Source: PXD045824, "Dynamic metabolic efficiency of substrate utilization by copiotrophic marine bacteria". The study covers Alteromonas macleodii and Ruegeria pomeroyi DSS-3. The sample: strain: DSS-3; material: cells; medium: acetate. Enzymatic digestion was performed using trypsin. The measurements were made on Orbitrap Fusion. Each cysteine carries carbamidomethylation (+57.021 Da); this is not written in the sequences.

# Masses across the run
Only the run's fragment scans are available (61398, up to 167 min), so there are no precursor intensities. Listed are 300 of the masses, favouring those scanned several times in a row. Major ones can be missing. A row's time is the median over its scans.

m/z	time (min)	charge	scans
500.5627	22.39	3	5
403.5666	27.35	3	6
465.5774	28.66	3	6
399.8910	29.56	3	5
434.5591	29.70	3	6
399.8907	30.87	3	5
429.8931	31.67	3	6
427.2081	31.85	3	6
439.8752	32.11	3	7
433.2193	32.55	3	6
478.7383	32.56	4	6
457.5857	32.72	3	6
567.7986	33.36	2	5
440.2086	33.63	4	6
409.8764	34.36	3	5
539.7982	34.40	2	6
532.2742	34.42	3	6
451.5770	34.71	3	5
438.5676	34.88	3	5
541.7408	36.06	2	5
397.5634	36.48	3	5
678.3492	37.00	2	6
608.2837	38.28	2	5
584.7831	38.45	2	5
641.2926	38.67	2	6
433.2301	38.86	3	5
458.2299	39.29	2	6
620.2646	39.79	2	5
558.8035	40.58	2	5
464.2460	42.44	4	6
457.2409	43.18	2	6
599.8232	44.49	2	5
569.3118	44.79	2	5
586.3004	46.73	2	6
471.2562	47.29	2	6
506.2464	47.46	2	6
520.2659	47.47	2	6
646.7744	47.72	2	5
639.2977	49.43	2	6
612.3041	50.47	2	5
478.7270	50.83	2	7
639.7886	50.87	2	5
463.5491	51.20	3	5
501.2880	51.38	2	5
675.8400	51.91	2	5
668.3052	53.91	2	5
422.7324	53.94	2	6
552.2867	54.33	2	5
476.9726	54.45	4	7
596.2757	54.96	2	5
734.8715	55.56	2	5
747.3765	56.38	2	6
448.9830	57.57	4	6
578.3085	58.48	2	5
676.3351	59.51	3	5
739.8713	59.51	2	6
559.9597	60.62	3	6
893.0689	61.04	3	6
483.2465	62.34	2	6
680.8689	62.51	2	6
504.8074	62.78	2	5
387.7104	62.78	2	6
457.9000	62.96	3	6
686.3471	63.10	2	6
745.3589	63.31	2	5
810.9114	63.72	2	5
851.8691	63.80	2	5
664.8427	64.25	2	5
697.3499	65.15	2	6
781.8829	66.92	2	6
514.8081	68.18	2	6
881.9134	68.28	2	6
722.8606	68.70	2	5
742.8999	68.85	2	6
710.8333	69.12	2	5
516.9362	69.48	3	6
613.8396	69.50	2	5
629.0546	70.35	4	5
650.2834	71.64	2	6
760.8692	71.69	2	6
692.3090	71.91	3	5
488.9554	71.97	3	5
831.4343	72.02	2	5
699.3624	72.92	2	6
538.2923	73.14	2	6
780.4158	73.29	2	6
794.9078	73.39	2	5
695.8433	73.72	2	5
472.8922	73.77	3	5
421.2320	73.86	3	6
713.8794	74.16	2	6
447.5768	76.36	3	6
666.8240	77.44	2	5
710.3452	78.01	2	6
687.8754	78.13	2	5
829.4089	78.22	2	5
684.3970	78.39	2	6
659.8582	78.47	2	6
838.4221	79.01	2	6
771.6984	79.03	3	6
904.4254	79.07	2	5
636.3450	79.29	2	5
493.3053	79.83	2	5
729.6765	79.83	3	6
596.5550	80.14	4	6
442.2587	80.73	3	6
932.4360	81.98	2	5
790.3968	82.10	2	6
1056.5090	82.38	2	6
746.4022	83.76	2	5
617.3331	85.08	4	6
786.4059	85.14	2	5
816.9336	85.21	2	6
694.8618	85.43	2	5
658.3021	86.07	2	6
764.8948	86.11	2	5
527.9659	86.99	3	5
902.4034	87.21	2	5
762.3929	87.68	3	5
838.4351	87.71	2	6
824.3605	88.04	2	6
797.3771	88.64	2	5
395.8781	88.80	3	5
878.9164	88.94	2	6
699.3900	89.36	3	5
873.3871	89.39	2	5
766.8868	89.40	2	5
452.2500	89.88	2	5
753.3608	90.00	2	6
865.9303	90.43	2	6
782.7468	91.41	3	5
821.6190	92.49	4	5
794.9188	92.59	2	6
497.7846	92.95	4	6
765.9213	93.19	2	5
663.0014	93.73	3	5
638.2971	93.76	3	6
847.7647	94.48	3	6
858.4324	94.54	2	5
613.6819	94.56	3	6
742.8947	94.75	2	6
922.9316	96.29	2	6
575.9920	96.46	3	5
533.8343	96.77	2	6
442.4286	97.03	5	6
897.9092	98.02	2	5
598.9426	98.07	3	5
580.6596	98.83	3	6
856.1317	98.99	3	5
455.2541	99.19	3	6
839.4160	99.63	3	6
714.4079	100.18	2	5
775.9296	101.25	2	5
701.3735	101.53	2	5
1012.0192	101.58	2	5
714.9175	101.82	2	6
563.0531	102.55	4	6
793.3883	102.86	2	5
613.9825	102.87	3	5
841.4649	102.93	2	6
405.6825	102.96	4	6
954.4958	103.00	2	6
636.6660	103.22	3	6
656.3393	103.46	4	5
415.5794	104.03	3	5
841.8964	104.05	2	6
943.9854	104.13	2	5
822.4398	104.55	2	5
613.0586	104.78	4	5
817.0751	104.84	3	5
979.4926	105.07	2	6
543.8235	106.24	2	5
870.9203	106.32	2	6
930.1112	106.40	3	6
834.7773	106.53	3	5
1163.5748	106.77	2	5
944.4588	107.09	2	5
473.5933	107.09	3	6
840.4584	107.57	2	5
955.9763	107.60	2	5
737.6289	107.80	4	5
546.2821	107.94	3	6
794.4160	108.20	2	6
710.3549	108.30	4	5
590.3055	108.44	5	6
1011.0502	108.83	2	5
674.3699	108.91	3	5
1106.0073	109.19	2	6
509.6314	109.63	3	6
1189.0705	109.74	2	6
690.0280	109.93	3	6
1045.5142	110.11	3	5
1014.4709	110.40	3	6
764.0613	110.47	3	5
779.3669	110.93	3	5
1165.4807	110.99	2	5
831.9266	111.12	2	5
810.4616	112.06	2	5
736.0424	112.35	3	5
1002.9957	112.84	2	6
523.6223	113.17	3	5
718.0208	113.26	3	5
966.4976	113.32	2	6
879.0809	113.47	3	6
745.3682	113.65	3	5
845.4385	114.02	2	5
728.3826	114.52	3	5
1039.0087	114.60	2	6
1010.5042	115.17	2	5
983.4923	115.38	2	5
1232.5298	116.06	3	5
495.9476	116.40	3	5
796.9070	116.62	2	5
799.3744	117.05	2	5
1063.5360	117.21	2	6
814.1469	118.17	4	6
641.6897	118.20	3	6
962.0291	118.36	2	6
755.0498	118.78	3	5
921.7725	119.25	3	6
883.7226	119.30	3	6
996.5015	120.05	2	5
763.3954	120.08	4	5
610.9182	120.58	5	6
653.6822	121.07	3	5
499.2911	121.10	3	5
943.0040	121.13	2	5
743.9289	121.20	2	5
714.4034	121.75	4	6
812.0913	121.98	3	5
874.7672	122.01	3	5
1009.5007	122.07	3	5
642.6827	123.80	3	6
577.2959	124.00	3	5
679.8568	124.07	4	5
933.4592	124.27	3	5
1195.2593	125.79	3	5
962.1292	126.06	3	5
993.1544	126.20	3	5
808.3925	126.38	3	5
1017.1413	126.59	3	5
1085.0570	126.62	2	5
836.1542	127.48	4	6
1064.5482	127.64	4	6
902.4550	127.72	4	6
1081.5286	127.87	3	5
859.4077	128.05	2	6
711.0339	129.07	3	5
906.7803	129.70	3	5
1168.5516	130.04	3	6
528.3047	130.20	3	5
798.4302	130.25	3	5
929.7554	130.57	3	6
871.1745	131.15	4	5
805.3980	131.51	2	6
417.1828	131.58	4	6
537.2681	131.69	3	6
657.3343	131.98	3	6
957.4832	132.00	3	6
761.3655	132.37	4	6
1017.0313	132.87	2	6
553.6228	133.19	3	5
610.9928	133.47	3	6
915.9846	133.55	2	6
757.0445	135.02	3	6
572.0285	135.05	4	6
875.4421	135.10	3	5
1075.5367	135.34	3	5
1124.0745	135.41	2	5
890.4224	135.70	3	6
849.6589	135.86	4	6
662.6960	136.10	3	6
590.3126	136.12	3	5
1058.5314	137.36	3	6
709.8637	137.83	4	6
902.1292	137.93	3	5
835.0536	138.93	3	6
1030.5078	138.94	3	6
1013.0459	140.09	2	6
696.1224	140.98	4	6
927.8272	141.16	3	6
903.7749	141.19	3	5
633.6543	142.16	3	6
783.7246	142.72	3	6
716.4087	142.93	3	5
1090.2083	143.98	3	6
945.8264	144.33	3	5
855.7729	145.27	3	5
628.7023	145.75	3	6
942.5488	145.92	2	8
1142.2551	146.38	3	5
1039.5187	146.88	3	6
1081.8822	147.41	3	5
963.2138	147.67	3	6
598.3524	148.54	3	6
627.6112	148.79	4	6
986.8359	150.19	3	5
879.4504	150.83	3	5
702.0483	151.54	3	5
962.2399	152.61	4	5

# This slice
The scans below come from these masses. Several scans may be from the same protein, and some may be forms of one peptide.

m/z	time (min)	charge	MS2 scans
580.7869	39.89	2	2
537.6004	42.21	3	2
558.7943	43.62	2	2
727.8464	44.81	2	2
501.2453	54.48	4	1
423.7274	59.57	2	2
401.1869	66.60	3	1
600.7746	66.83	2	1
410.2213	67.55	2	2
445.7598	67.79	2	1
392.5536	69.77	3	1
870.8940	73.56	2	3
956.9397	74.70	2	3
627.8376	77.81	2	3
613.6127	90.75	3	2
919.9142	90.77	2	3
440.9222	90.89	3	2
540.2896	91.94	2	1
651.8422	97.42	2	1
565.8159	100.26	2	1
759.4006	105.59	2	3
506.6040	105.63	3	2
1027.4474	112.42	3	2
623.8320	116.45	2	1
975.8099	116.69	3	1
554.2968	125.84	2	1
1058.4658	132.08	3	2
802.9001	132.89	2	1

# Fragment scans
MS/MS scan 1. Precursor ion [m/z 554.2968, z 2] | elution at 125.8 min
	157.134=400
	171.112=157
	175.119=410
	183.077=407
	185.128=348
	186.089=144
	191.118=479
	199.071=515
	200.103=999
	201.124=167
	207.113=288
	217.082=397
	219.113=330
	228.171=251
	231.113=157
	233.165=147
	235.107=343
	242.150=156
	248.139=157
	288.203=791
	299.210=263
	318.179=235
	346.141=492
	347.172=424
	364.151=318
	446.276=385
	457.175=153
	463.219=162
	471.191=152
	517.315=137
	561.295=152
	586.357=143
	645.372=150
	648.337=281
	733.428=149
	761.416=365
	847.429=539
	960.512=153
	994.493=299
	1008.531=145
Peak annotations:
- y1+, 175.119
- b2+, 201.124
- b4+, 463.219
Best hit: LSDFTNVRR (likely)

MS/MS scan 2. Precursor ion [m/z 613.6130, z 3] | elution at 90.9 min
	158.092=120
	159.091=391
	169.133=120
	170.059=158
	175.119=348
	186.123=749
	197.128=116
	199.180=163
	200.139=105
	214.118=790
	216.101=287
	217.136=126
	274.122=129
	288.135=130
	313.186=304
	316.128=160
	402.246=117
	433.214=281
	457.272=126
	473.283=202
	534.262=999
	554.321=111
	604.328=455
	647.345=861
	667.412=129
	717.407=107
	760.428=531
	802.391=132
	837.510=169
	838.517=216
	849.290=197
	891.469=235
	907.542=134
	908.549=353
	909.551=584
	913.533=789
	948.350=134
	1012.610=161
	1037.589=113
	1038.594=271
Peak annotations:
- y1-NH3+, 158.092
- y1+, 175.119
- b2+, 274.122
- y4+, 433.214
- y5+, 534.262
- y6+, 647.345
- y7+, 760.428
- b7+, 849.290
- y8+, 891.469
Best hit: ICSEEDDVMLITNSGR (confident)

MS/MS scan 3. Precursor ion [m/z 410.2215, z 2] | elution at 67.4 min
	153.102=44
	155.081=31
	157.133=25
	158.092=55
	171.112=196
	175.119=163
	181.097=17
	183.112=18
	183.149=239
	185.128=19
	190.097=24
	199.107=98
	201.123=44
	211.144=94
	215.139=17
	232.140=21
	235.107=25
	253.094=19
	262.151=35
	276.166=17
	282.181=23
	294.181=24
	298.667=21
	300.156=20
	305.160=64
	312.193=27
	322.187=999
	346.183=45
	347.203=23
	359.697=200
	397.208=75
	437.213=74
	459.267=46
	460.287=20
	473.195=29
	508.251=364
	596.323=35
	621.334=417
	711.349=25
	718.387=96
Peak annotations:
- internal LA-CO, 157.133
- y1-NH3+, 158.092
- a2+, 171.112
- y1+, 175.119
- b2-H2O+, 181.097
- internal PL-CO, 183.149
- internal LA, 185.128
- b2+, 199.107
- internal PL, 211.144
- internal PLA, 282.181
- b3-H2O+, 294.181
- internal LAD, 300.156
- y2-NH3+, 305.160
- b3+, 312.193
- y2+, 322.187
- y6++, 359.697
- internal PLAD, 397.208
- y3+, 437.213
- y4+, 508.251
- y5+, 621.334
- y6+, 718.387
Best hit: TPLADFR (confident)

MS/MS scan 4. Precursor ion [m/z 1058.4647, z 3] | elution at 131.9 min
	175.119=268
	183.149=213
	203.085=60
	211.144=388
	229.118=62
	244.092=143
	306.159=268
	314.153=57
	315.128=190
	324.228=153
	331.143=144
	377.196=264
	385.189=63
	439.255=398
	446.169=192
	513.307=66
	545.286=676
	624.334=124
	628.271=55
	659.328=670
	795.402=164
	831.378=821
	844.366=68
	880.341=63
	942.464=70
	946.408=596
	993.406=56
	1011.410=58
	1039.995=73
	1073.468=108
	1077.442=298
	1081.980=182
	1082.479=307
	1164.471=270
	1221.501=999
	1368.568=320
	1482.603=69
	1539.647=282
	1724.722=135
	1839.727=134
Peak annotations:
- y1+, 175.119
- internal LP-CO, 183.149
- b2+, 203.085
- internal LP, 211.144
- internal LD, 229.118
- internal QD, 244.092
- y2+, 306.159
- internal AQD, 315.128
- internal LPL, 324.228
- b3+, 331.143
- y3+, 377.196
- internal PLLD, 439.255
- b4+, 446.169
- y5+, 545.286
- internal PLLDGQ, 624.334
- y6+, 659.328
- y8+, 831.378
- b8-H2O+, 880.341
- y9+, 946.408
- b9-H2O+, 993.406
- y21-NH3++, 1073.468
- y10+, 1077.442
- y21++, 1081.980
- y21++ isotope, 1082.479
- y11+, 1164.471
- y12+, 1221.501
- y13+, 1368.568
- y14+, 1482.603
- y17+, 1724.722
- y18+, 1839.727
Best hit: MAQDFSMSLPLLDGQGNFGSMDGDNPAAMR (confident)

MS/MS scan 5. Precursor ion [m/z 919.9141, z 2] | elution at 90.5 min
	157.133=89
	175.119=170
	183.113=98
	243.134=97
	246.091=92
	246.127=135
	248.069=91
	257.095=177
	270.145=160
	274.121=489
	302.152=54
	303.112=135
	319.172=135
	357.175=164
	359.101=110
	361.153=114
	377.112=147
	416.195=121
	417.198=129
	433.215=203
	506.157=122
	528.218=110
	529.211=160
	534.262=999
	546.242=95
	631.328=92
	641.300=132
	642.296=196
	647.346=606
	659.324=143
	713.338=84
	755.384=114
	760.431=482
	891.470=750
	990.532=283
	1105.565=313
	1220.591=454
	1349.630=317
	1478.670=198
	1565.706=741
Same neutral mass as scan 2, at another charge and at about the same time. The peaks in common include that scan's b2+, y1+, y4+, y5+, y6+, y7+ and y8+.
Peak annotations:
- y1+, 175.119
- a2+, 246.127
- internal CS, 248.069
- b2+, 274.121
- y3+, 319.172
- internal CSE-H2O, 359.101
- b3+, 361.153
- internal CSE, 377.112
- y4+, 433.215
- internal CSEE, 506.157
- y5+, 534.262
- y6+, 647.346
- y7+, 760.431
- y8+, 891.470
- y9+, 990.532
- y10+, 1105.565
- y11+, 1220.591
- y12+, 1349.630
- y13+, 1478.670
- y14+, 1565.706
Best hit: ICSEEDDVMLITNSGR (confident)

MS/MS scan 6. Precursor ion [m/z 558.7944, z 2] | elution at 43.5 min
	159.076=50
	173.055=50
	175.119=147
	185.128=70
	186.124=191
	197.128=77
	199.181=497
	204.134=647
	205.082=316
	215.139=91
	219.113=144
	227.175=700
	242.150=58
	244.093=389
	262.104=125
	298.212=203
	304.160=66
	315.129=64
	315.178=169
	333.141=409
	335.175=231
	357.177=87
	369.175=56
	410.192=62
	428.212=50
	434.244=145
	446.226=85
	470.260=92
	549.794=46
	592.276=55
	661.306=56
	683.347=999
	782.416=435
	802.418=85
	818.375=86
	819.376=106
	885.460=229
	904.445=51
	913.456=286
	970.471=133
Peak annotations:
- b2+, 159.076
- internal GD, 173.055
- y2-H2O+, 186.124
- internal PV, 197.128
- y2+, 204.134
- b3+, 315.178
- y3+, 335.175
- internal PVGD, 369.175
- y4+, 434.244
- p-H2O++, 549.794
- b7+, 683.347
- b8+, 782.416
- y8+, 802.418
- a9+, 885.460
- b9+, 913.456
- b10+, 970.471
Best hit: SARPVGDVMGK (confident)

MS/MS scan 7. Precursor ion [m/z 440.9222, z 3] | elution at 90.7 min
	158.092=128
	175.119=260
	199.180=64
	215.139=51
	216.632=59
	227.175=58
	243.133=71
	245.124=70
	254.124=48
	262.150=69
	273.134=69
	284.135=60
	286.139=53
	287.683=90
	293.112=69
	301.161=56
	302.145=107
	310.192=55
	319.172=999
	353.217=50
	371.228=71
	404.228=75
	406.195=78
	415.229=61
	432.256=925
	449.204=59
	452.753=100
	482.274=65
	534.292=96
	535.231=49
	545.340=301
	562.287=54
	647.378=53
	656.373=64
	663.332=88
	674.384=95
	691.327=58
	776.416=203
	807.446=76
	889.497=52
Peak annotations:
- y1-NH3+, 158.092
- y1+, 175.119
- internal IL-CO, 199.180
- internal LE-CO, 215.139
- y4++, 216.632
- internal IL, 227.175
- internal LE, 243.133
- y2-NH3+, 245.124
- y2+, 262.150
- internal EY, 293.112
- y3-H2O+, 301.161
- y3-NH3+, 302.145
- y3+, 319.172
- b3-H2O+, 353.217
- b3+, 371.228
- internal EYL, 406.195
- y4-NH3+, 415.229
- y4+, 432.256
- b4+, 534.292
- y5+, 545.340
- b5+, 647.378
- y6-H2O+, 656.373
- y6+, 674.384
- b6+, 776.416
- b7+, 889.497
Best hit: IKEYLEILGSR (confident)

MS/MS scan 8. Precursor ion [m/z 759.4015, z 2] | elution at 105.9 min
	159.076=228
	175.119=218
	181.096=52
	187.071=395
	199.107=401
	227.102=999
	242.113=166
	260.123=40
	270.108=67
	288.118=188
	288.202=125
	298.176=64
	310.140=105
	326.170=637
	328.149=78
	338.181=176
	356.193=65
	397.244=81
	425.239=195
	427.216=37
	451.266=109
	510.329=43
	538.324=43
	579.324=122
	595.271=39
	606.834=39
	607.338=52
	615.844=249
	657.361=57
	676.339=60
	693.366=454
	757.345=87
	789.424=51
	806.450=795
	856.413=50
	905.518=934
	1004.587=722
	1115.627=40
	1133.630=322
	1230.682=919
Peak annotations:
- a2+, 159.076
- y1+, 175.119
- internal TP-H2O, 181.096
- b2+, 187.071
- internal TP, 199.107
- internal PE, 227.102
- a3+, 260.123
- b3-H2O+, 270.108
- b3+, 288.118
- internal TPE-H2O, 310.140
- internal PEV, 326.170
- internal TPE, 328.149
- y2+, 338.181
- internal LNQ, 356.193
- internal PEVV, 425.239
- internal TPEV, 427.216
- y3+, 451.266
- internal PEVVL, 538.324
- y4+, 579.324
- b6-H2O+, 595.271
- y10-H2O++, 606.834
- y10-H2O++ isotope, 607.338
- y10++, 615.844
- y11-H2O++, 657.361
- y5-NH3+, 676.339
- y5+, 693.366
- y6-NH3+, 789.424
- y6+, 806.450
- y7+, 905.518
- y8+, 1004.587
- y9-H2O+, 1115.627
- y9+, 1133.630
- y10+, 1230.682
Best hit: DATPEVVLNQLYR (confident)

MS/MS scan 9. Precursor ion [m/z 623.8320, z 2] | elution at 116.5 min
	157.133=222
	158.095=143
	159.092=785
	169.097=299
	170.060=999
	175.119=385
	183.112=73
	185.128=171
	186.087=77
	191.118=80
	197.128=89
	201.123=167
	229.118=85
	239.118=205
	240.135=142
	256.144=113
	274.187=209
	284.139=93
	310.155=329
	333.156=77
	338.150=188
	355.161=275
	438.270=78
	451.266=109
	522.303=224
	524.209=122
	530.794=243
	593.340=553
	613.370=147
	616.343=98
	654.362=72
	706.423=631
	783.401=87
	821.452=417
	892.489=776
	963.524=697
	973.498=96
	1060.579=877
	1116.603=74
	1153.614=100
Peak annotations:
- internal IA-CO, 157.133
- imm(W), 159.092
- internal PA, 169.097
- y1+, 175.119
- internal IA, 185.128
- internal DI-CO, 201.123
- internal DI, 229.118
- internal PAA, 240.135
- a2+, 256.144
- b2+, 284.139
- internal PAAD, 355.161
- y3+, 451.266
- y4+, 522.303
- y10++, 530.794
- y5+, 593.340
- y6+, 706.423
- y7+, 821.452
- y8+, 892.489
- y9+, 963.524
- y10+, 1060.579
Best hit: WPAADIAAYLR (confident)

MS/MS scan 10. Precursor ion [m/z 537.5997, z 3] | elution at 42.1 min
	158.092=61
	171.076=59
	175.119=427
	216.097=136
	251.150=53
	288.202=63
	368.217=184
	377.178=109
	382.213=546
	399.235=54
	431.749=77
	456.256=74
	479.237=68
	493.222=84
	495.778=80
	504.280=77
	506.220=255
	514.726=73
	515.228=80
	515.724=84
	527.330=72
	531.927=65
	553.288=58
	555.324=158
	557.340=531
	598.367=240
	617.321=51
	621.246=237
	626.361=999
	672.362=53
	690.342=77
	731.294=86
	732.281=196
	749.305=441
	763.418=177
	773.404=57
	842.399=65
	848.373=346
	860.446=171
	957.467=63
Peak annotations:
- y1-NH3+, 158.092
- y1+, 175.119
- y3+, 377.178
- b7++, 382.213
- b3+, 399.235
- b8++, 431.749
- b4+, 456.256
- y8++, 493.222
- b9++, 495.778
- y4+, 506.220
- a5+, 527.330
- p-NH3+++, 531.927
- b10++, 553.288
- b5+, 555.324
- a6+, 598.367
- y5+, 621.246
- b6+, 626.361
- y6-H2O+, 731.294
- y6-NH3+, 732.281
- y6+, 749.305
- b7+, 763.418
- y7+, 848.373
Best hit: RIEGVAHVQDESDR (confident)

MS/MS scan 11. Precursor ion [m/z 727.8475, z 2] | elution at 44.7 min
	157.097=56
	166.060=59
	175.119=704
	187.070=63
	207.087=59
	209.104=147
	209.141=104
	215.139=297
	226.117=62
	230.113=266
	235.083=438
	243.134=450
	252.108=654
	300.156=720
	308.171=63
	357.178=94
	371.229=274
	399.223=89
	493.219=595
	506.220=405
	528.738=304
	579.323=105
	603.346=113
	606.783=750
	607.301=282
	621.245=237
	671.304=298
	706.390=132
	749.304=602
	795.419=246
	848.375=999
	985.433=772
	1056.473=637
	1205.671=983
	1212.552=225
Against scan 10, this peptide measures about 156.10 Da lighter. Shared peaks include scan 10's y1+, y4+, y5+, y6+, y7+ and y8++. Shifted by that mass: that scan's b3+ to 243.134 (b2+ here), b4+ to 300.156 (b3+ here), b5+ to 399.223 (b4+ here).
Peak annotations:
- internal GV, 157.097
- y1+, 175.119
- internal EG, 187.070
- internal AH, 209.104
- a2+, 215.139
- b2+, 243.134
- b3+, 300.156
- internal VAH, 308.171
- internal EGVA, 357.178
- a4+, 371.229
- b4+, 399.223
- y8++, 493.219
- y4+, 506.220
- y9++, 528.738
- y11++, 606.783
- y5+, 621.245
- y12++, 671.304
- b7+, 706.390
- y6+, 749.304
- y7+, 848.375
- y8+, 985.433
- y9+, 1056.473
- y11+, 1212.552
Best hit: IEGVAHVQDESDR (confident)

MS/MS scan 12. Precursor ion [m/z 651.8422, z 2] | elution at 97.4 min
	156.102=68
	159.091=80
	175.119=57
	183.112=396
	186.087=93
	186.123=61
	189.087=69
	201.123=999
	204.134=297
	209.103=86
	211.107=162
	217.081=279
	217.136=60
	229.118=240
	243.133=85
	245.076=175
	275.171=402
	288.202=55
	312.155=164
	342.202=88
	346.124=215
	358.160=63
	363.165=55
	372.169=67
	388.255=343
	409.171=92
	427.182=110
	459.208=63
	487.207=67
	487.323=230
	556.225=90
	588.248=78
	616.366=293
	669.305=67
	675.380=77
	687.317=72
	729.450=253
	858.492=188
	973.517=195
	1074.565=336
Peak annotations:
- y2-H2O+, 186.123
- internal TD-CO, 189.087
- a2+, 201.123
- y2+, 204.134
- b2-H2O+, 211.107
- internal TD, 217.081
- b2+, 229.118
- internal EL, 243.133
- internal DE, 245.076
- y3+, 275.171
- b3-H2O+, 312.155
- internal LEV, 342.202
- internal TDE, 346.124
- internal DEL, 358.160
- y4+, 388.255
- b4-H2O+, 427.182
- internal TDEL, 459.208
- y5+, 487.323
- b5-H2O+, 556.225
- y6+, 616.366
- b6-H2O+, 669.305
- b6+, 687.317
- y7+, 729.450
- y8+, 858.492
- y9+, 973.517
- y10+, 1074.565
Best hit: EVTDELEVLAGK (confident)

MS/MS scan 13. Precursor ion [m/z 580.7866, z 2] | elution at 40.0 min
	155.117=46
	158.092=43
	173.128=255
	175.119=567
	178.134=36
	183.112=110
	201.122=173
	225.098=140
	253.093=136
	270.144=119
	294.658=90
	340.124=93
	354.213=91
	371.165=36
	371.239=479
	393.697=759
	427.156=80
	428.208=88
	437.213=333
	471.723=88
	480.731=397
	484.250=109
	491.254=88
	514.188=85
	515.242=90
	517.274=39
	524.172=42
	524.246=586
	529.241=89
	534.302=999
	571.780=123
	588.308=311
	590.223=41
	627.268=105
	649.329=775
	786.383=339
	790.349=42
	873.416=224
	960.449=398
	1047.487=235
Peak annotations:
- y1-NH3+, 158.092
- a2+, 173.128
- y1+, 175.119
- b2-H2O+, 183.112
- b2+, 201.122
- internal SH, 225.098
- internal HD, 253.093
- b3-H2O+, 270.144
- internal SHD, 340.124
- y3-NH3+, 354.213
- y3+, 371.239
- y6++, 393.697
- internal SSHD, 427.156
- y7-H2O++, 428.208
- y7++, 437.213
- y8-H2O++, 471.723
- y8++, 480.731
- y9-H2O++, 515.242
- y4-NH3+, 517.274
- y9++, 524.246
- y4+, 534.302
- p-H2O++, 571.780
- b6+, 627.268
- y5+, 649.329
- y6+, 786.383
- y7+, 873.416
- y8+, 960.449
- y9+, 1047.487
Best hit: LSSSHDYPVR (confident)

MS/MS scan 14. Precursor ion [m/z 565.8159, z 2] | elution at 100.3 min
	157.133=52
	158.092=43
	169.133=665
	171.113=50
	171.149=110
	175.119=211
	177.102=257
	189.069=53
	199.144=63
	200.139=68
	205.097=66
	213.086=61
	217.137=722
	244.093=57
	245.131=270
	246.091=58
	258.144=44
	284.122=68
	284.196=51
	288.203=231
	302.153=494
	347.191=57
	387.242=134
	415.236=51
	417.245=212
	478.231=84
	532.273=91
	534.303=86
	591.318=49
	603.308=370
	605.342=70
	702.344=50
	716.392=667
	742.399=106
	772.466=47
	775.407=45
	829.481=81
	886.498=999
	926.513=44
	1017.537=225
Peak annotations:
- y1-NH3+, 158.092
- internal GI, 171.113
- y1+, 175.119
- internal MG, 189.069
- a2+, 217.137
- b2+, 245.131
- internal GII, 284.196
- y2+, 288.203
- b3+, 302.153
- a4+, 387.242
- b4+, 415.236
- y3+, 417.245
- y4+, 532.273
- y5+, 603.308
- y6+, 716.392
- y7+, 829.481
- y8+, 886.498
- y9+, 1017.537
Best hit: IMGIIADELR (confident)

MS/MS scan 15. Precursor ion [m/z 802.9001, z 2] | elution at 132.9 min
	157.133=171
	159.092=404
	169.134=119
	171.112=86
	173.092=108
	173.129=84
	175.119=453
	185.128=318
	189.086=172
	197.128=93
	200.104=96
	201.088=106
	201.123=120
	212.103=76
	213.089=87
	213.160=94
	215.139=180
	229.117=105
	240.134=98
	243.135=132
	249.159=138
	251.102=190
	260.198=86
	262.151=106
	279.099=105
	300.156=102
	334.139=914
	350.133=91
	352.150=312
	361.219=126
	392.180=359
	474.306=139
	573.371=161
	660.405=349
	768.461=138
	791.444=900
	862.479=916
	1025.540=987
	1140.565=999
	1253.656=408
Peak annotations:
- y1+, 175.119
- b2+, 189.086
- internal LD-CO, 201.123
- internal VI, 213.160
- internal LD, 229.117
- internal SY, 251.102
- y2+, 262.151
- internal DY, 279.099
- b3-H2O+, 334.139
- internal DYA, 350.133
- b3+, 352.150
- y3+, 361.219
- internal YLD, 392.180
- y4+, 474.306
- y5+, 573.371
- y6+, 660.405
- y7+, 791.444
- y8+, 862.479
- y9+, 1025.540
- y10+, 1140.565
- y11+, 1253.656
Best hit: TSYLDYAMSVIVSR (confident)

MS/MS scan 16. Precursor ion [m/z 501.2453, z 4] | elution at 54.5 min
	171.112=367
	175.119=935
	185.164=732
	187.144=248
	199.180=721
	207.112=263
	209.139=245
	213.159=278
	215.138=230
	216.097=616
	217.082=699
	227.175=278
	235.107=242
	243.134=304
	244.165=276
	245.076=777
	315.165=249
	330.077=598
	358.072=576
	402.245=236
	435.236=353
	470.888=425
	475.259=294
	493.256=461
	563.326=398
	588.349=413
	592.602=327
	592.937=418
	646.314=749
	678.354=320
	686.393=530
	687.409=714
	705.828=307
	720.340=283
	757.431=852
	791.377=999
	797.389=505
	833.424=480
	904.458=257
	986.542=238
Peak annotations:
- y1+, 175.119
- a2+, 199.180
- b2+, 227.175
- y3+, 435.236
- y12+++, 470.888
- y4+, 563.326
- y15+++, 592.602
- y15+++ isotope, 592.937
- y5+, 678.354
- y12++, 705.828
Best hit: ILYAMHETGNGHDKPYR (probable)

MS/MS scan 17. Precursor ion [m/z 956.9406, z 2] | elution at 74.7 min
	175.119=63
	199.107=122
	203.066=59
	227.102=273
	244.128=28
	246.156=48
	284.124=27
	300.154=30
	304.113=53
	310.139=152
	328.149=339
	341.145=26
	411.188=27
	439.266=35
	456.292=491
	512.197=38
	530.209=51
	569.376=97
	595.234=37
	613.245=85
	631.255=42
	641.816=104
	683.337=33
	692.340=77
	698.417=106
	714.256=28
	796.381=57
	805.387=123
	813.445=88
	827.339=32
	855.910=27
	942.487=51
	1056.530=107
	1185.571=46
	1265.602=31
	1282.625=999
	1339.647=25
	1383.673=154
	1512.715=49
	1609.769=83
Peak annotations:
- y1+, 175.119
- internal TP, 199.107
- b2+, 203.066
- internal PE, 227.102
- y2+, 246.156
- b3+, 304.113
- internal TPE-H2O, 310.139
- internal TPE, 328.149
- internal PEN, 341.145
- y4-NH3+, 439.266
- y4+, 456.292
- b5-H2O+, 512.197
- b5+, 530.209
- y5+, 569.376
- b6-H2O+, 613.245
- b6+, 631.255
- y11++, 641.816
- y12-H2O++, 683.337
- y12++, 692.340
- y6+, 698.417
- internal PENEDE, 714.256
- y14-H2O++, 796.381
- y14++, 805.387
- y7+, 813.445
- y15++, 855.910
- y8+, 942.487
- y9+, 1056.530
- y10+, 1185.571
- y11-NH3+, 1265.602
- y11+, 1282.625
- y12+, 1383.673
- y13+, 1512.715
- y14+, 1609.769
Best hit: SDTPETPENEDEIPIAR (confident)

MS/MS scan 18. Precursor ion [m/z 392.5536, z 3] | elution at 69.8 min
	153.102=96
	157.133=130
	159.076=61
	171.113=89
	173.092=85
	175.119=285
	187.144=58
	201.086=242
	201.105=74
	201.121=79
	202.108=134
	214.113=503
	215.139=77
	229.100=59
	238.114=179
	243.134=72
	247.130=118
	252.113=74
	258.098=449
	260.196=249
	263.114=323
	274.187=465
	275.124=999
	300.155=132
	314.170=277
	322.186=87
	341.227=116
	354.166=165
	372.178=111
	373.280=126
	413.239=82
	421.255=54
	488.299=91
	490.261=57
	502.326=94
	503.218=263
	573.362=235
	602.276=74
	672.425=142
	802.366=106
Peak annotations:
- y3++, 187.144
- a2+, 247.130
- b4++, 252.113
- y2+, 260.196
- b2+, 275.124
- internal VAE, 300.155
- internal AEL, 314.170
- b3-H2O+, 354.166
- b3+, 372.178
- y3+, 373.280
- internal VAEL, 413.239
- y4+, 502.326
- b4+, 503.218
- y5+, 573.362
- y6+, 672.425
- b7+, 802.366
Best hit: HHPMVAELLK picked at isotope +1 (probable) / AIRFPTTDVR (unlikely)

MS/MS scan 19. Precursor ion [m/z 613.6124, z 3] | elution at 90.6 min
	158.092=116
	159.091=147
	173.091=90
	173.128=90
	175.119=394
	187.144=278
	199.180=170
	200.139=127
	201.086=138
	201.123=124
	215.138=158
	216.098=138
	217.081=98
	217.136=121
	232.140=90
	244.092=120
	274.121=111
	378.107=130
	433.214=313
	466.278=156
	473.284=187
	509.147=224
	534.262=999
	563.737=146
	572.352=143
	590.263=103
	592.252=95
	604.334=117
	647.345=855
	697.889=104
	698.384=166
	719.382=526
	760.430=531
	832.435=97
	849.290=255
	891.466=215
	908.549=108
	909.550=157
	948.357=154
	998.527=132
The same neutral mass as scan 5, in a different charge state and at about the same time. Shared peaks include that scan's b2+, y1+, y4+, y5+, y6+, y7+ and y8+.
Peak annotations:
- y1-NH3+, 158.092
- y1+, 175.119
- internal IT-CO, 187.144
- internal IT, 215.138
- internal TN, 216.098
- internal SE, 217.081
- y2+, 232.140
- b2+, 274.121
- y4+, 433.214
- y5+, 534.262
- y6+, 647.345
- y7+, 760.430
- b7+, 849.290
- y8+, 891.466
- b8+, 948.357
Best hit: ICSEEDDVMLITNSGR (confident)

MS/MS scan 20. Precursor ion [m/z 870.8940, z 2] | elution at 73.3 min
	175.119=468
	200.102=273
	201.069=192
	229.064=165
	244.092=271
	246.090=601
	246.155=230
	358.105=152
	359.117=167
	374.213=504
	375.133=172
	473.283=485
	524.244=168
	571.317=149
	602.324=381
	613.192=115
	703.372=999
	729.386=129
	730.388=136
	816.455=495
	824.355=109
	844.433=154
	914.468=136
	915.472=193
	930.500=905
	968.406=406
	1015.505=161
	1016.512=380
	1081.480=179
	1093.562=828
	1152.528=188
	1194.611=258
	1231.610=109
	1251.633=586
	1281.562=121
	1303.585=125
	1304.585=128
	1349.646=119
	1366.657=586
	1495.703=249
Peak annotations:
- y1+, 175.119
- internal QA, 200.102
- b2-NH3+, 229.064
- internal NE, 244.092
- b2+, 246.090
- y2+, 246.155
- b3-NH3+, 358.105
- internal NED, 359.117
- y3+, 374.213
- b3+, 375.133
- y4+, 473.283
- y5+, 602.324
- y6+, 703.372
- y7+, 816.455
- y8+, 930.500
- y9+, 1093.562
- y10+, 1194.611
- y11+, 1251.633
- y12+, 1366.657
- y13+, 1495.703
Best hit: MNEDGTYNLTEVQAR (confident)

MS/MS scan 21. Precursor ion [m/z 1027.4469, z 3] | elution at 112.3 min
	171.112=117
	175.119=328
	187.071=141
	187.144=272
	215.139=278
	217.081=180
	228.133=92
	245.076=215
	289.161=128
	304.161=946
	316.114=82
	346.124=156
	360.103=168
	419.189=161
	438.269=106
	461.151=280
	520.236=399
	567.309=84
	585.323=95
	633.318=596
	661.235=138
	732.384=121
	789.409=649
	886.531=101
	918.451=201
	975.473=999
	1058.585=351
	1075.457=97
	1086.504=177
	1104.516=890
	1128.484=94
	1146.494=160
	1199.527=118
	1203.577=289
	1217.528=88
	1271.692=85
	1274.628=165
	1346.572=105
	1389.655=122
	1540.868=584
Peak annotations:
- internal LG, 171.112
- y1+, 175.119
- internal DA, 187.071
- a2+, 187.144
- b2+, 215.139
- internal TD, 217.081
- internal ED, 245.076
- y2+, 304.161
- internal EDA, 316.114
- internal ETD, 346.124
- internal EDD, 360.103
- y3+, 419.189
- b5-H2O+, 438.269
- internal TDED, 461.151
- y4+, 520.236
- b6-H2O+, 567.309
- b6+, 585.323
- y5+, 633.318
- y6+, 732.384
- y7+, 789.409
- y8+, 918.451
- y9+, 975.473
- b10+, 1075.457
- y10-H2O+, 1086.504
- y10+, 1104.516
- b11-H2O+, 1128.484
- b11+, 1146.494
- b12-H2O+, 1199.527
- y11+, 1203.577
- b12+, 1217.528
- y12+, 1274.628
- b13+, 1346.572
- y13+, 1389.655
Best hit: TILGAEMEDDAAETDEDAVEGEGVLTDER (confident)

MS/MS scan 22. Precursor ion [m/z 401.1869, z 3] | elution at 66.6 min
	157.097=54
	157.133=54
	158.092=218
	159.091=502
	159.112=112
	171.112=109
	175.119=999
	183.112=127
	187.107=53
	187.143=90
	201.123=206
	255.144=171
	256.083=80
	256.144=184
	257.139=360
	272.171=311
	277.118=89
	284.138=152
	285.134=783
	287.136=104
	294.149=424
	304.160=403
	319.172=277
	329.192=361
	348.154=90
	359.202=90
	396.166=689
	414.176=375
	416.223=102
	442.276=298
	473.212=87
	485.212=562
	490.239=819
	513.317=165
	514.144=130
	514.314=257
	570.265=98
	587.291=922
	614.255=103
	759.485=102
Peak annotations:
- y1-NH3+, 158.092
- imm(W), 159.091
- y1+, 175.119
- internal PW-CO, 256.144
- a2+, 257.139
- internal FE, 277.118
- internal PW, 284.138
- b2+, 285.134
- y2-NH3+, 287.136
- y4++, 294.149
- y2+, 304.160
- internal FEA, 348.154
- b3-H2O+, 396.166
- b3+, 414.176
- y3-NH3+, 473.212
- b4+, 485.212
- y3+, 490.239
- y4-NH3+, 570.265
- y4+, 587.291
- b5+, 614.255
Best hit: HFEAEPWER picked at isotope +1 (confident)

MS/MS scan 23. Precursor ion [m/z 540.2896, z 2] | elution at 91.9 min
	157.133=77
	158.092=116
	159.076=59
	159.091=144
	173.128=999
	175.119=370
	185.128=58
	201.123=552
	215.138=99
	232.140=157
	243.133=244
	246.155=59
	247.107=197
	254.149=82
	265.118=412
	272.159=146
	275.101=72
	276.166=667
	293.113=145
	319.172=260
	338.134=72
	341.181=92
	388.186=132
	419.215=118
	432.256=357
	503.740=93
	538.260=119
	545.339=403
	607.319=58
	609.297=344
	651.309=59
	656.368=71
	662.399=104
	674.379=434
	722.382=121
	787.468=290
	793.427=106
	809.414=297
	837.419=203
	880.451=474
Against scan 7, this peptide measures about 241.18 Da lighter. Shared peaks include scan 7's y1+, y3+, y4+, y5+ and y6+. Shifted by that mass: scan 7's b4+ to 293.113 (b2+ here).
Peak annotations:
- y1-NH3+, 158.092
- y1+, 175.119
- a2+, 265.118
- b2-H2O+, 275.101
- b2+, 293.113
- y3+, 319.172
- b3-H2O+, 388.186
- y4+, 432.256
- y5+, 545.339
- y6-H2O+, 656.368
- y6+, 674.379
- y7+, 787.468
Best hit: EYLEILGSR (confident)

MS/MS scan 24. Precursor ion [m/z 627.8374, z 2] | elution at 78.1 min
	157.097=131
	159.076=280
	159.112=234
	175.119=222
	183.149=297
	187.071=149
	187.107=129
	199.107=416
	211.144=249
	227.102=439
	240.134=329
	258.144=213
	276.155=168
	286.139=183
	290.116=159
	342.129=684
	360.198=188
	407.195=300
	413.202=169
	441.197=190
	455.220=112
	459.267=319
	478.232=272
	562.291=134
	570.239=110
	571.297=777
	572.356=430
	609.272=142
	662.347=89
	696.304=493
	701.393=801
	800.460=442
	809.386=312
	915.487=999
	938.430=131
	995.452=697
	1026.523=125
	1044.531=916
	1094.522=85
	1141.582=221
Peak annotations:
- y1+, 175.119
- a2+, 183.149
- internal PE-CO, 199.107
- b2+, 211.144
- internal PE, 227.102
- internal PED, 342.129
- y3+, 360.198
- internal PEDV, 441.197
- y4+, 459.267
- y10-H2O++, 562.291
- internal PEDVE, 570.239
- y10++, 571.297
- y5+, 572.356
- y6+, 701.393
- y7+, 800.460
- y8+, 915.487
- y9-H2O+, 1026.523
- y9+, 1044.531
- y10+, 1141.582
Best hit: LPEDVELVNAR (confident)
Probably co-isolated: ASVGEISMAMEK (2+, m/z 626.80): b2+ 159.076, b3+ 258.144, y2+ 276.155, y3+ 407.195, y4+ 478.232, y5+ 609.272, y6+ 696.304, y7+ 809.386, y8+ 938.430, y9+ 995.452, y10+ 1094.522

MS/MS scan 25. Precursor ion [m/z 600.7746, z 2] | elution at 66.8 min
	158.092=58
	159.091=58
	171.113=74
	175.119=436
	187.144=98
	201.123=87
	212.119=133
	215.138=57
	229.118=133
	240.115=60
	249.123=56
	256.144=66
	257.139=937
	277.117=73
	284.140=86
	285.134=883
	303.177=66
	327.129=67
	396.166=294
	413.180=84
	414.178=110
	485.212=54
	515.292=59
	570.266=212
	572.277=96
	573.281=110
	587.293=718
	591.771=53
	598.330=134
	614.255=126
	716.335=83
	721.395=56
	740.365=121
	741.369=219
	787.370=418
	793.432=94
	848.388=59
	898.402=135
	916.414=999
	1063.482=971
Peak annotations:
- y1-NH3+, 158.092
- imm(W), 159.091
- y1+, 175.119
- internal FE-CO, 249.123
- internal PW-CO, 256.144
- a2+, 257.139
- internal FE, 277.117
- internal PW, 284.140
- b2+, 285.134
- b3-H2O+, 396.166
- internal EPW, 413.180
- b3+, 414.178
- b4+, 485.212
- y4-NH3+, 570.266
- y4+, 587.293
- p-H2O++, 591.771
- b5+, 614.255
- y5+, 716.335
- y6+, 787.370
- y7-H2O+, 898.402
- y7+, 916.414
- y8+, 1063.482
Best hit: HFEAEPWER (confident)

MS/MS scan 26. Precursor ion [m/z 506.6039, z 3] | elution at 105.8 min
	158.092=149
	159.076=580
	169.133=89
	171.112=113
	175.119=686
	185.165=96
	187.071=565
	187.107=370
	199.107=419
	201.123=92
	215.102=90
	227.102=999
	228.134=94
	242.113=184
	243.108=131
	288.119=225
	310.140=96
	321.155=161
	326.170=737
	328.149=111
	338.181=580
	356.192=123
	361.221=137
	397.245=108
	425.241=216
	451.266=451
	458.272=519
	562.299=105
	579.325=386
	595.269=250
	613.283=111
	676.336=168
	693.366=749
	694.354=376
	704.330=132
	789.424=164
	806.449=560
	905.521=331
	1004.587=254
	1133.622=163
Same neutral mass as scan 8, at another charge and at about the same time. The peaks in common include that scan's y2+, y3+, y4+, y5+, y6+, y7+, y8+ and y9+.
Peak annotations:
- y1-NH3+, 158.092
- a2+, 159.076
- internal TP-CO, 171.112
- y1+, 175.119
- b2+, 187.071
- internal TP, 199.107
- internal PE, 227.102
- internal LN, 228.134
- internal NQ, 243.108
- b3+, 288.119
- internal TPE-H2O, 310.140
- y2-NH3+, 321.155
- internal PEV, 326.170
- internal TPE, 328.149
- y2+, 338.181
- internal LNQ, 356.192
- internal PEVV, 425.241
- y3+, 451.266
- y4-NH3+, 562.299
- y4+, 579.325
- b6-H2O+, 595.269
- b6+, 613.283
- y5-NH3+, 676.336
- y5+, 693.366
- y6-NH3+, 789.424
- y6+, 806.449
- y7+, 905.521
- y8+, 1004.587
- y9+, 1133.622
Best hit: DATPEVVLNQLYR (confident)

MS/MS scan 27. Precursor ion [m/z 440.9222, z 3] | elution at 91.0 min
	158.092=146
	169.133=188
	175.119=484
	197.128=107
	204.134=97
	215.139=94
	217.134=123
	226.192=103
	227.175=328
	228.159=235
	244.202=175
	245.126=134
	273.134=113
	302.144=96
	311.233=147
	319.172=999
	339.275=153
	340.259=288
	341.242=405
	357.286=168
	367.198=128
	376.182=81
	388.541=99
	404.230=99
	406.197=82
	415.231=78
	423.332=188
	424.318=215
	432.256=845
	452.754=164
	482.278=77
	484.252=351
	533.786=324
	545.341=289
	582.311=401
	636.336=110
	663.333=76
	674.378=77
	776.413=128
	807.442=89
Same precursor as scan 7 and at about the same time. Shared peaks include scan 7's b6+, y1+, y3+, y4+, y5+ and y6+.
Peak annotations:
- y1-NH3+, 158.092
- y1+, 175.119
- y2-NH3+, 245.126
- y3-NH3+, 302.144
- y3+, 319.172
- internal EYL, 406.197
- y4-NH3+, 415.231
- y4+, 432.256
- y5+, 545.341
- y6+, 674.378
- b6+, 776.413
Best hit: IKEYLEILGSR (confident)

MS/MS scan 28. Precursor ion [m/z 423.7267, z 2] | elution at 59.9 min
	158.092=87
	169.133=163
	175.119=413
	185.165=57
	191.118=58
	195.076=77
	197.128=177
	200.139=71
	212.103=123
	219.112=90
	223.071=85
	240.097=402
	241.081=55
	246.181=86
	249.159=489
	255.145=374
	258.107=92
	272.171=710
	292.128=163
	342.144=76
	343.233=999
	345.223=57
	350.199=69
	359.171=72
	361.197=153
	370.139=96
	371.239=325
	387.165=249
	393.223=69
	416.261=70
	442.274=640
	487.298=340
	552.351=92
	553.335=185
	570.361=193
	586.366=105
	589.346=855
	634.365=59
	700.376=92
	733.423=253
Peak annotations:
- y1-NH3+, 158.092
- internal VP-CO, 169.133
- y1+, 175.119
- internal FA-CO, 191.118
- internal VP, 197.128
- internal FA, 219.112
- b2-H2O+, 240.097
- b2-NH3+, 241.081
- y2-NH3+, 255.145
- b2+, 258.107
- y2+, 272.171
- y3+, 371.239
- b3-H2O+, 387.165
- y4+, 442.274
- y5+, 589.346
- y6-NH3+, 700.376
Best hit: EQFAVPR (confident)

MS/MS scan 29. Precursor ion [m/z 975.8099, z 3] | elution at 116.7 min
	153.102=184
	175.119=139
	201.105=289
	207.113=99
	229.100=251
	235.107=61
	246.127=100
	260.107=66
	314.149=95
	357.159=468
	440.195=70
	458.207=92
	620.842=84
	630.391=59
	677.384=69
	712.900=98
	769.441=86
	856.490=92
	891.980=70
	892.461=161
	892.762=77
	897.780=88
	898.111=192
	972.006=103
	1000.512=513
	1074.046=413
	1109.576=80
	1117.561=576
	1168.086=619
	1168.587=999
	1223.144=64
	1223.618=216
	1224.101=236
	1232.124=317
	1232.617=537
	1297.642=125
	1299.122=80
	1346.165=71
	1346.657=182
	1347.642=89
Peak annotations:
- y1+, 175.119
- internal PM-CO, 201.105
- a2+, 207.113
- internal PM, 229.100
- b2+, 235.107
- internal MQ, 260.107
- b3-H2O+, 314.149
- internal PMQ, 357.159
- internal PMQT, 458.207
- y11++, 620.842
- y5+, 630.391
- y12++, 677.384
- y13++, 712.900
- y14++, 769.441
- y7+, 856.490
- y16++, 891.980
- y24+++, 897.780
- y24+++ isotope, 898.111
- y17++, 972.006
- y18++, 1000.512
- y19++, 1074.046
- y20++, 1117.561
- y21++, 1168.086
- y21++ isotope, 1168.587
- y22++, 1232.124
- y22++ isotope, 1232.617
- y23++, 1297.642
- y24++, 1346.165
- y24++ isotope, 1346.657
Best hit: FSPMQTSFGCNMLALNGGRPEQLTLR (confident)

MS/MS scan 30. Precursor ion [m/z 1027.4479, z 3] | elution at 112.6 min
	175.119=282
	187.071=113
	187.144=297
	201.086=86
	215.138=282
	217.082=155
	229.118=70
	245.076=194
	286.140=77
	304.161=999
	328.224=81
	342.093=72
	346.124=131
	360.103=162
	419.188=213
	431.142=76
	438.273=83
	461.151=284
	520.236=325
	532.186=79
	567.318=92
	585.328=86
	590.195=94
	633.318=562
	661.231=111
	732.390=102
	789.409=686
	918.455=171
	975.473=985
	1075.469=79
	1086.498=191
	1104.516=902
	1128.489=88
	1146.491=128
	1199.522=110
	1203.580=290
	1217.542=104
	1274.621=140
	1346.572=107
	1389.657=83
The same precursor as scan 21 and at about the same time. Recurring here: scan 21's y6+, y7+, y8+, y9+, y10+, y11+, y12+ and y13+.
Peak annotations:
- y1+, 175.119
- internal DA, 187.071
- a2+, 187.144
- internal AE, 201.086
- b2+, 215.138
- internal TD, 217.082
- internal VE, 229.118
- internal ED, 245.076
- internal DAV, 286.140
- y2+, 304.161
- b3+, 328.224
- internal EDD-H2O, 342.093
- internal ETD, 346.124
- internal EDD, 360.103
- y3+, 419.188
- internal EDDA, 431.142
- b5-H2O+, 438.273
- internal TDED, 461.151
- y4+, 520.236
- b6-H2O+, 567.318
- b6+, 585.328
- y5+, 633.318
- y6+, 732.390
- y7+, 789.409
- y8+, 918.455
- y9+, 975.473
- b10+, 1075.469
- y10-H2O+, 1086.498
- y10+, 1104.516
- b11-H2O+, 1128.489
- b11+, 1146.491
- b12-H2O+, 1199.522
- y11+, 1203.580
- b12+, 1217.542
- y12+, 1274.621
- b13+, 1346.572
- y13+, 1389.657
Best hit: TILGAEMEDDAAETDEDAVEGEGVLTDER (confident)

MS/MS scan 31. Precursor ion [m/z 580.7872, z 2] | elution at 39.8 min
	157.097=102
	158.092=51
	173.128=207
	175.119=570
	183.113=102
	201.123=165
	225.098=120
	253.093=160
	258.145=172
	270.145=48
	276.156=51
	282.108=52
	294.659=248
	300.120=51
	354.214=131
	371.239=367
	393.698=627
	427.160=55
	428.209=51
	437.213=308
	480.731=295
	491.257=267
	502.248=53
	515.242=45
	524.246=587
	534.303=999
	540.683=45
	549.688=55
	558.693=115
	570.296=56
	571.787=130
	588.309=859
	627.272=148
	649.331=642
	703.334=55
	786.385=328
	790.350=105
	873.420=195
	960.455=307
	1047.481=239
The same precursor as scan 13 and at about the same time. Shared peaks include scan 13's y6+, y6++, y7+, y7++, y8+, y8++, y9+ and y9++.
Peak annotations:
- y1-NH3+, 158.092
- a2+, 173.128
- y1+, 175.119
- b2-H2O+, 183.113
- b2+, 201.123
- internal SH, 225.098
- internal HD, 253.093
- b3-H2O+, 270.145
- y3-NH3+, 354.214
- y3+, 371.239
- y6++, 393.698
- internal SSHD, 427.160
- y7-H2O++, 428.209
- y7++, 437.213
- y8++, 480.731
- y9-H2O++, 515.242
- y9++, 524.246
- y4+, 534.303
- p-H2O++, 571.787
- b6+, 627.272
- y5+, 649.331
- y6+, 786.385
- y7+, 873.420
- y8+, 960.455
- y9+, 1047.481
Best hit: LSSSHDYPVR (confident)

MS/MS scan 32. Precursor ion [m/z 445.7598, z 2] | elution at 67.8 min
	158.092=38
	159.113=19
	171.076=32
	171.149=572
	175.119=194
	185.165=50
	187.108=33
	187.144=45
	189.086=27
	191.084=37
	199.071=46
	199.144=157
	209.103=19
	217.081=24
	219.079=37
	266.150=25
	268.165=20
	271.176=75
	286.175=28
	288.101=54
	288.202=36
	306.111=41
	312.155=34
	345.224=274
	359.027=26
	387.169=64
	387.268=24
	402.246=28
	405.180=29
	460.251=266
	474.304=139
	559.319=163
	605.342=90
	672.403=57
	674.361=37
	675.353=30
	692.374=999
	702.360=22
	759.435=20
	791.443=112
Peak annotations:
- y1-NH3+, 158.092
- internal VS-CO, 159.113
- a2+, 171.149
- y1+, 175.119
- internal VS, 187.108
- internal SM-CO, 191.084
- b2+, 199.144
- internal SM, 219.079
- b3-H2O+, 268.165
- y2-NH3+, 271.176
- b3+, 286.175
- internal SMS-H2O, 288.101
- y2+, 288.202
- internal SMS, 306.111
- y3+, 387.268
- internal VSMS, 405.180
- y4+, 474.304
- y5+, 605.342
- y6-H2O+, 674.361
- y6-NH3+, 675.353
- y6+, 692.374
- y7+, 791.443
Best hit: VVSMSVIR (confident)
Probably co-isolated: ESLVDGIR (2+, m/z 444.74): b2+ 217.081, y3+ 345.224, y4+ 460.251, y5+ 559.319, y6+ 672.403, y7+ 759.435

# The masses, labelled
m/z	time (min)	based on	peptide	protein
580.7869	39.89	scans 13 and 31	LSSSHDYPVR	gyrA
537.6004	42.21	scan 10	RIEGVAHVQDESDR	gyrA
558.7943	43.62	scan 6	SARPVGDVMGK	gyrA
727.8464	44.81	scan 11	IEGVAHVQDESDR	gyrA
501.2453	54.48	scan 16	ILYAMHETGNGHDKPYR	gyrA
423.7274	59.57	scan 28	EQFAVPR	gyrA
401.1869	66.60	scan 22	HFEAEPWER picked at isotope +1	gyrA
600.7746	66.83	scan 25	HFEAEPWER	gyrA
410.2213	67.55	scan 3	TPLADFR	gyrA
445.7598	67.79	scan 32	VVSMSVIR	gyrA
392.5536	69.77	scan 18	HHPMVAELLK picked at isotope +1	Electron transfer flavoprotein-ubiquinone oxidoreductase (Q5LXA0)
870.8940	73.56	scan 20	MNEDGTYNLTEVQAR	gyrA
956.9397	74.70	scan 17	SDTPETPENEDEIPIAR	gyrA
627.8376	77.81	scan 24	LPEDVELVNAR	gyrA
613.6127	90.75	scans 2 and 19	ICSEEDDVMLITNSGR	gyrA
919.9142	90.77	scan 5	ICSEEDDVMLITNSGR	gyrA
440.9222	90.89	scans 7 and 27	IKEYLEILGSR	gyrA
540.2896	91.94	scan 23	EYLEILGSR	gyrA
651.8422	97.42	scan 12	EVTDELEVLAGK	gyrA
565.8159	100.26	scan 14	IMGIIADELR	gyrA
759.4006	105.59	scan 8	DATPEVVLNQLYR	gyrA
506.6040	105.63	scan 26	DATPEVVLNQLYR	gyrA
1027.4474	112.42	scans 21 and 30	TILGAEMEDDAAETDEDAVEGEGVLTDER	gyrA
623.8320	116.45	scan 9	WPAADIAAYLR	gyrA
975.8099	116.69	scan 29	FSPMQTSFGCNMLALNGGRPEQLTLR	gyrA
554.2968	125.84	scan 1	LSDFTNVRR (uncertain)	a variant or close relative of gyrA, if the peptide is right
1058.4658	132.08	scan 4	MAQDFSMSLPLLDGQGNFGSMDGDNPAAMR	gyrA
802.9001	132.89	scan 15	TSYLDYAMSVIVSR	gyrA

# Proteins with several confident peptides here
- Scans 2, 3, 4, 5, 6, 7, 8, 9, 10, 11, 12, 13, 14, 15, 16, 17, 19, 20, 21, 22, 23, 24, 25, 26, 27, 28, 29, 30, 31 and 32: 23 peptides of DNA gyrase subunit A (gyrA, Q5LRS4). These scans cover residues 2-18, 34-47, 63-79, 81-91, 107-136, 299-312, 324-362, 429-439, 448-462, 479-501, 504-513, 517-523, 558-564, 685-711, 742-758, 767-795 and 817-826 of its 912 residues. Scan 1 may belong here too.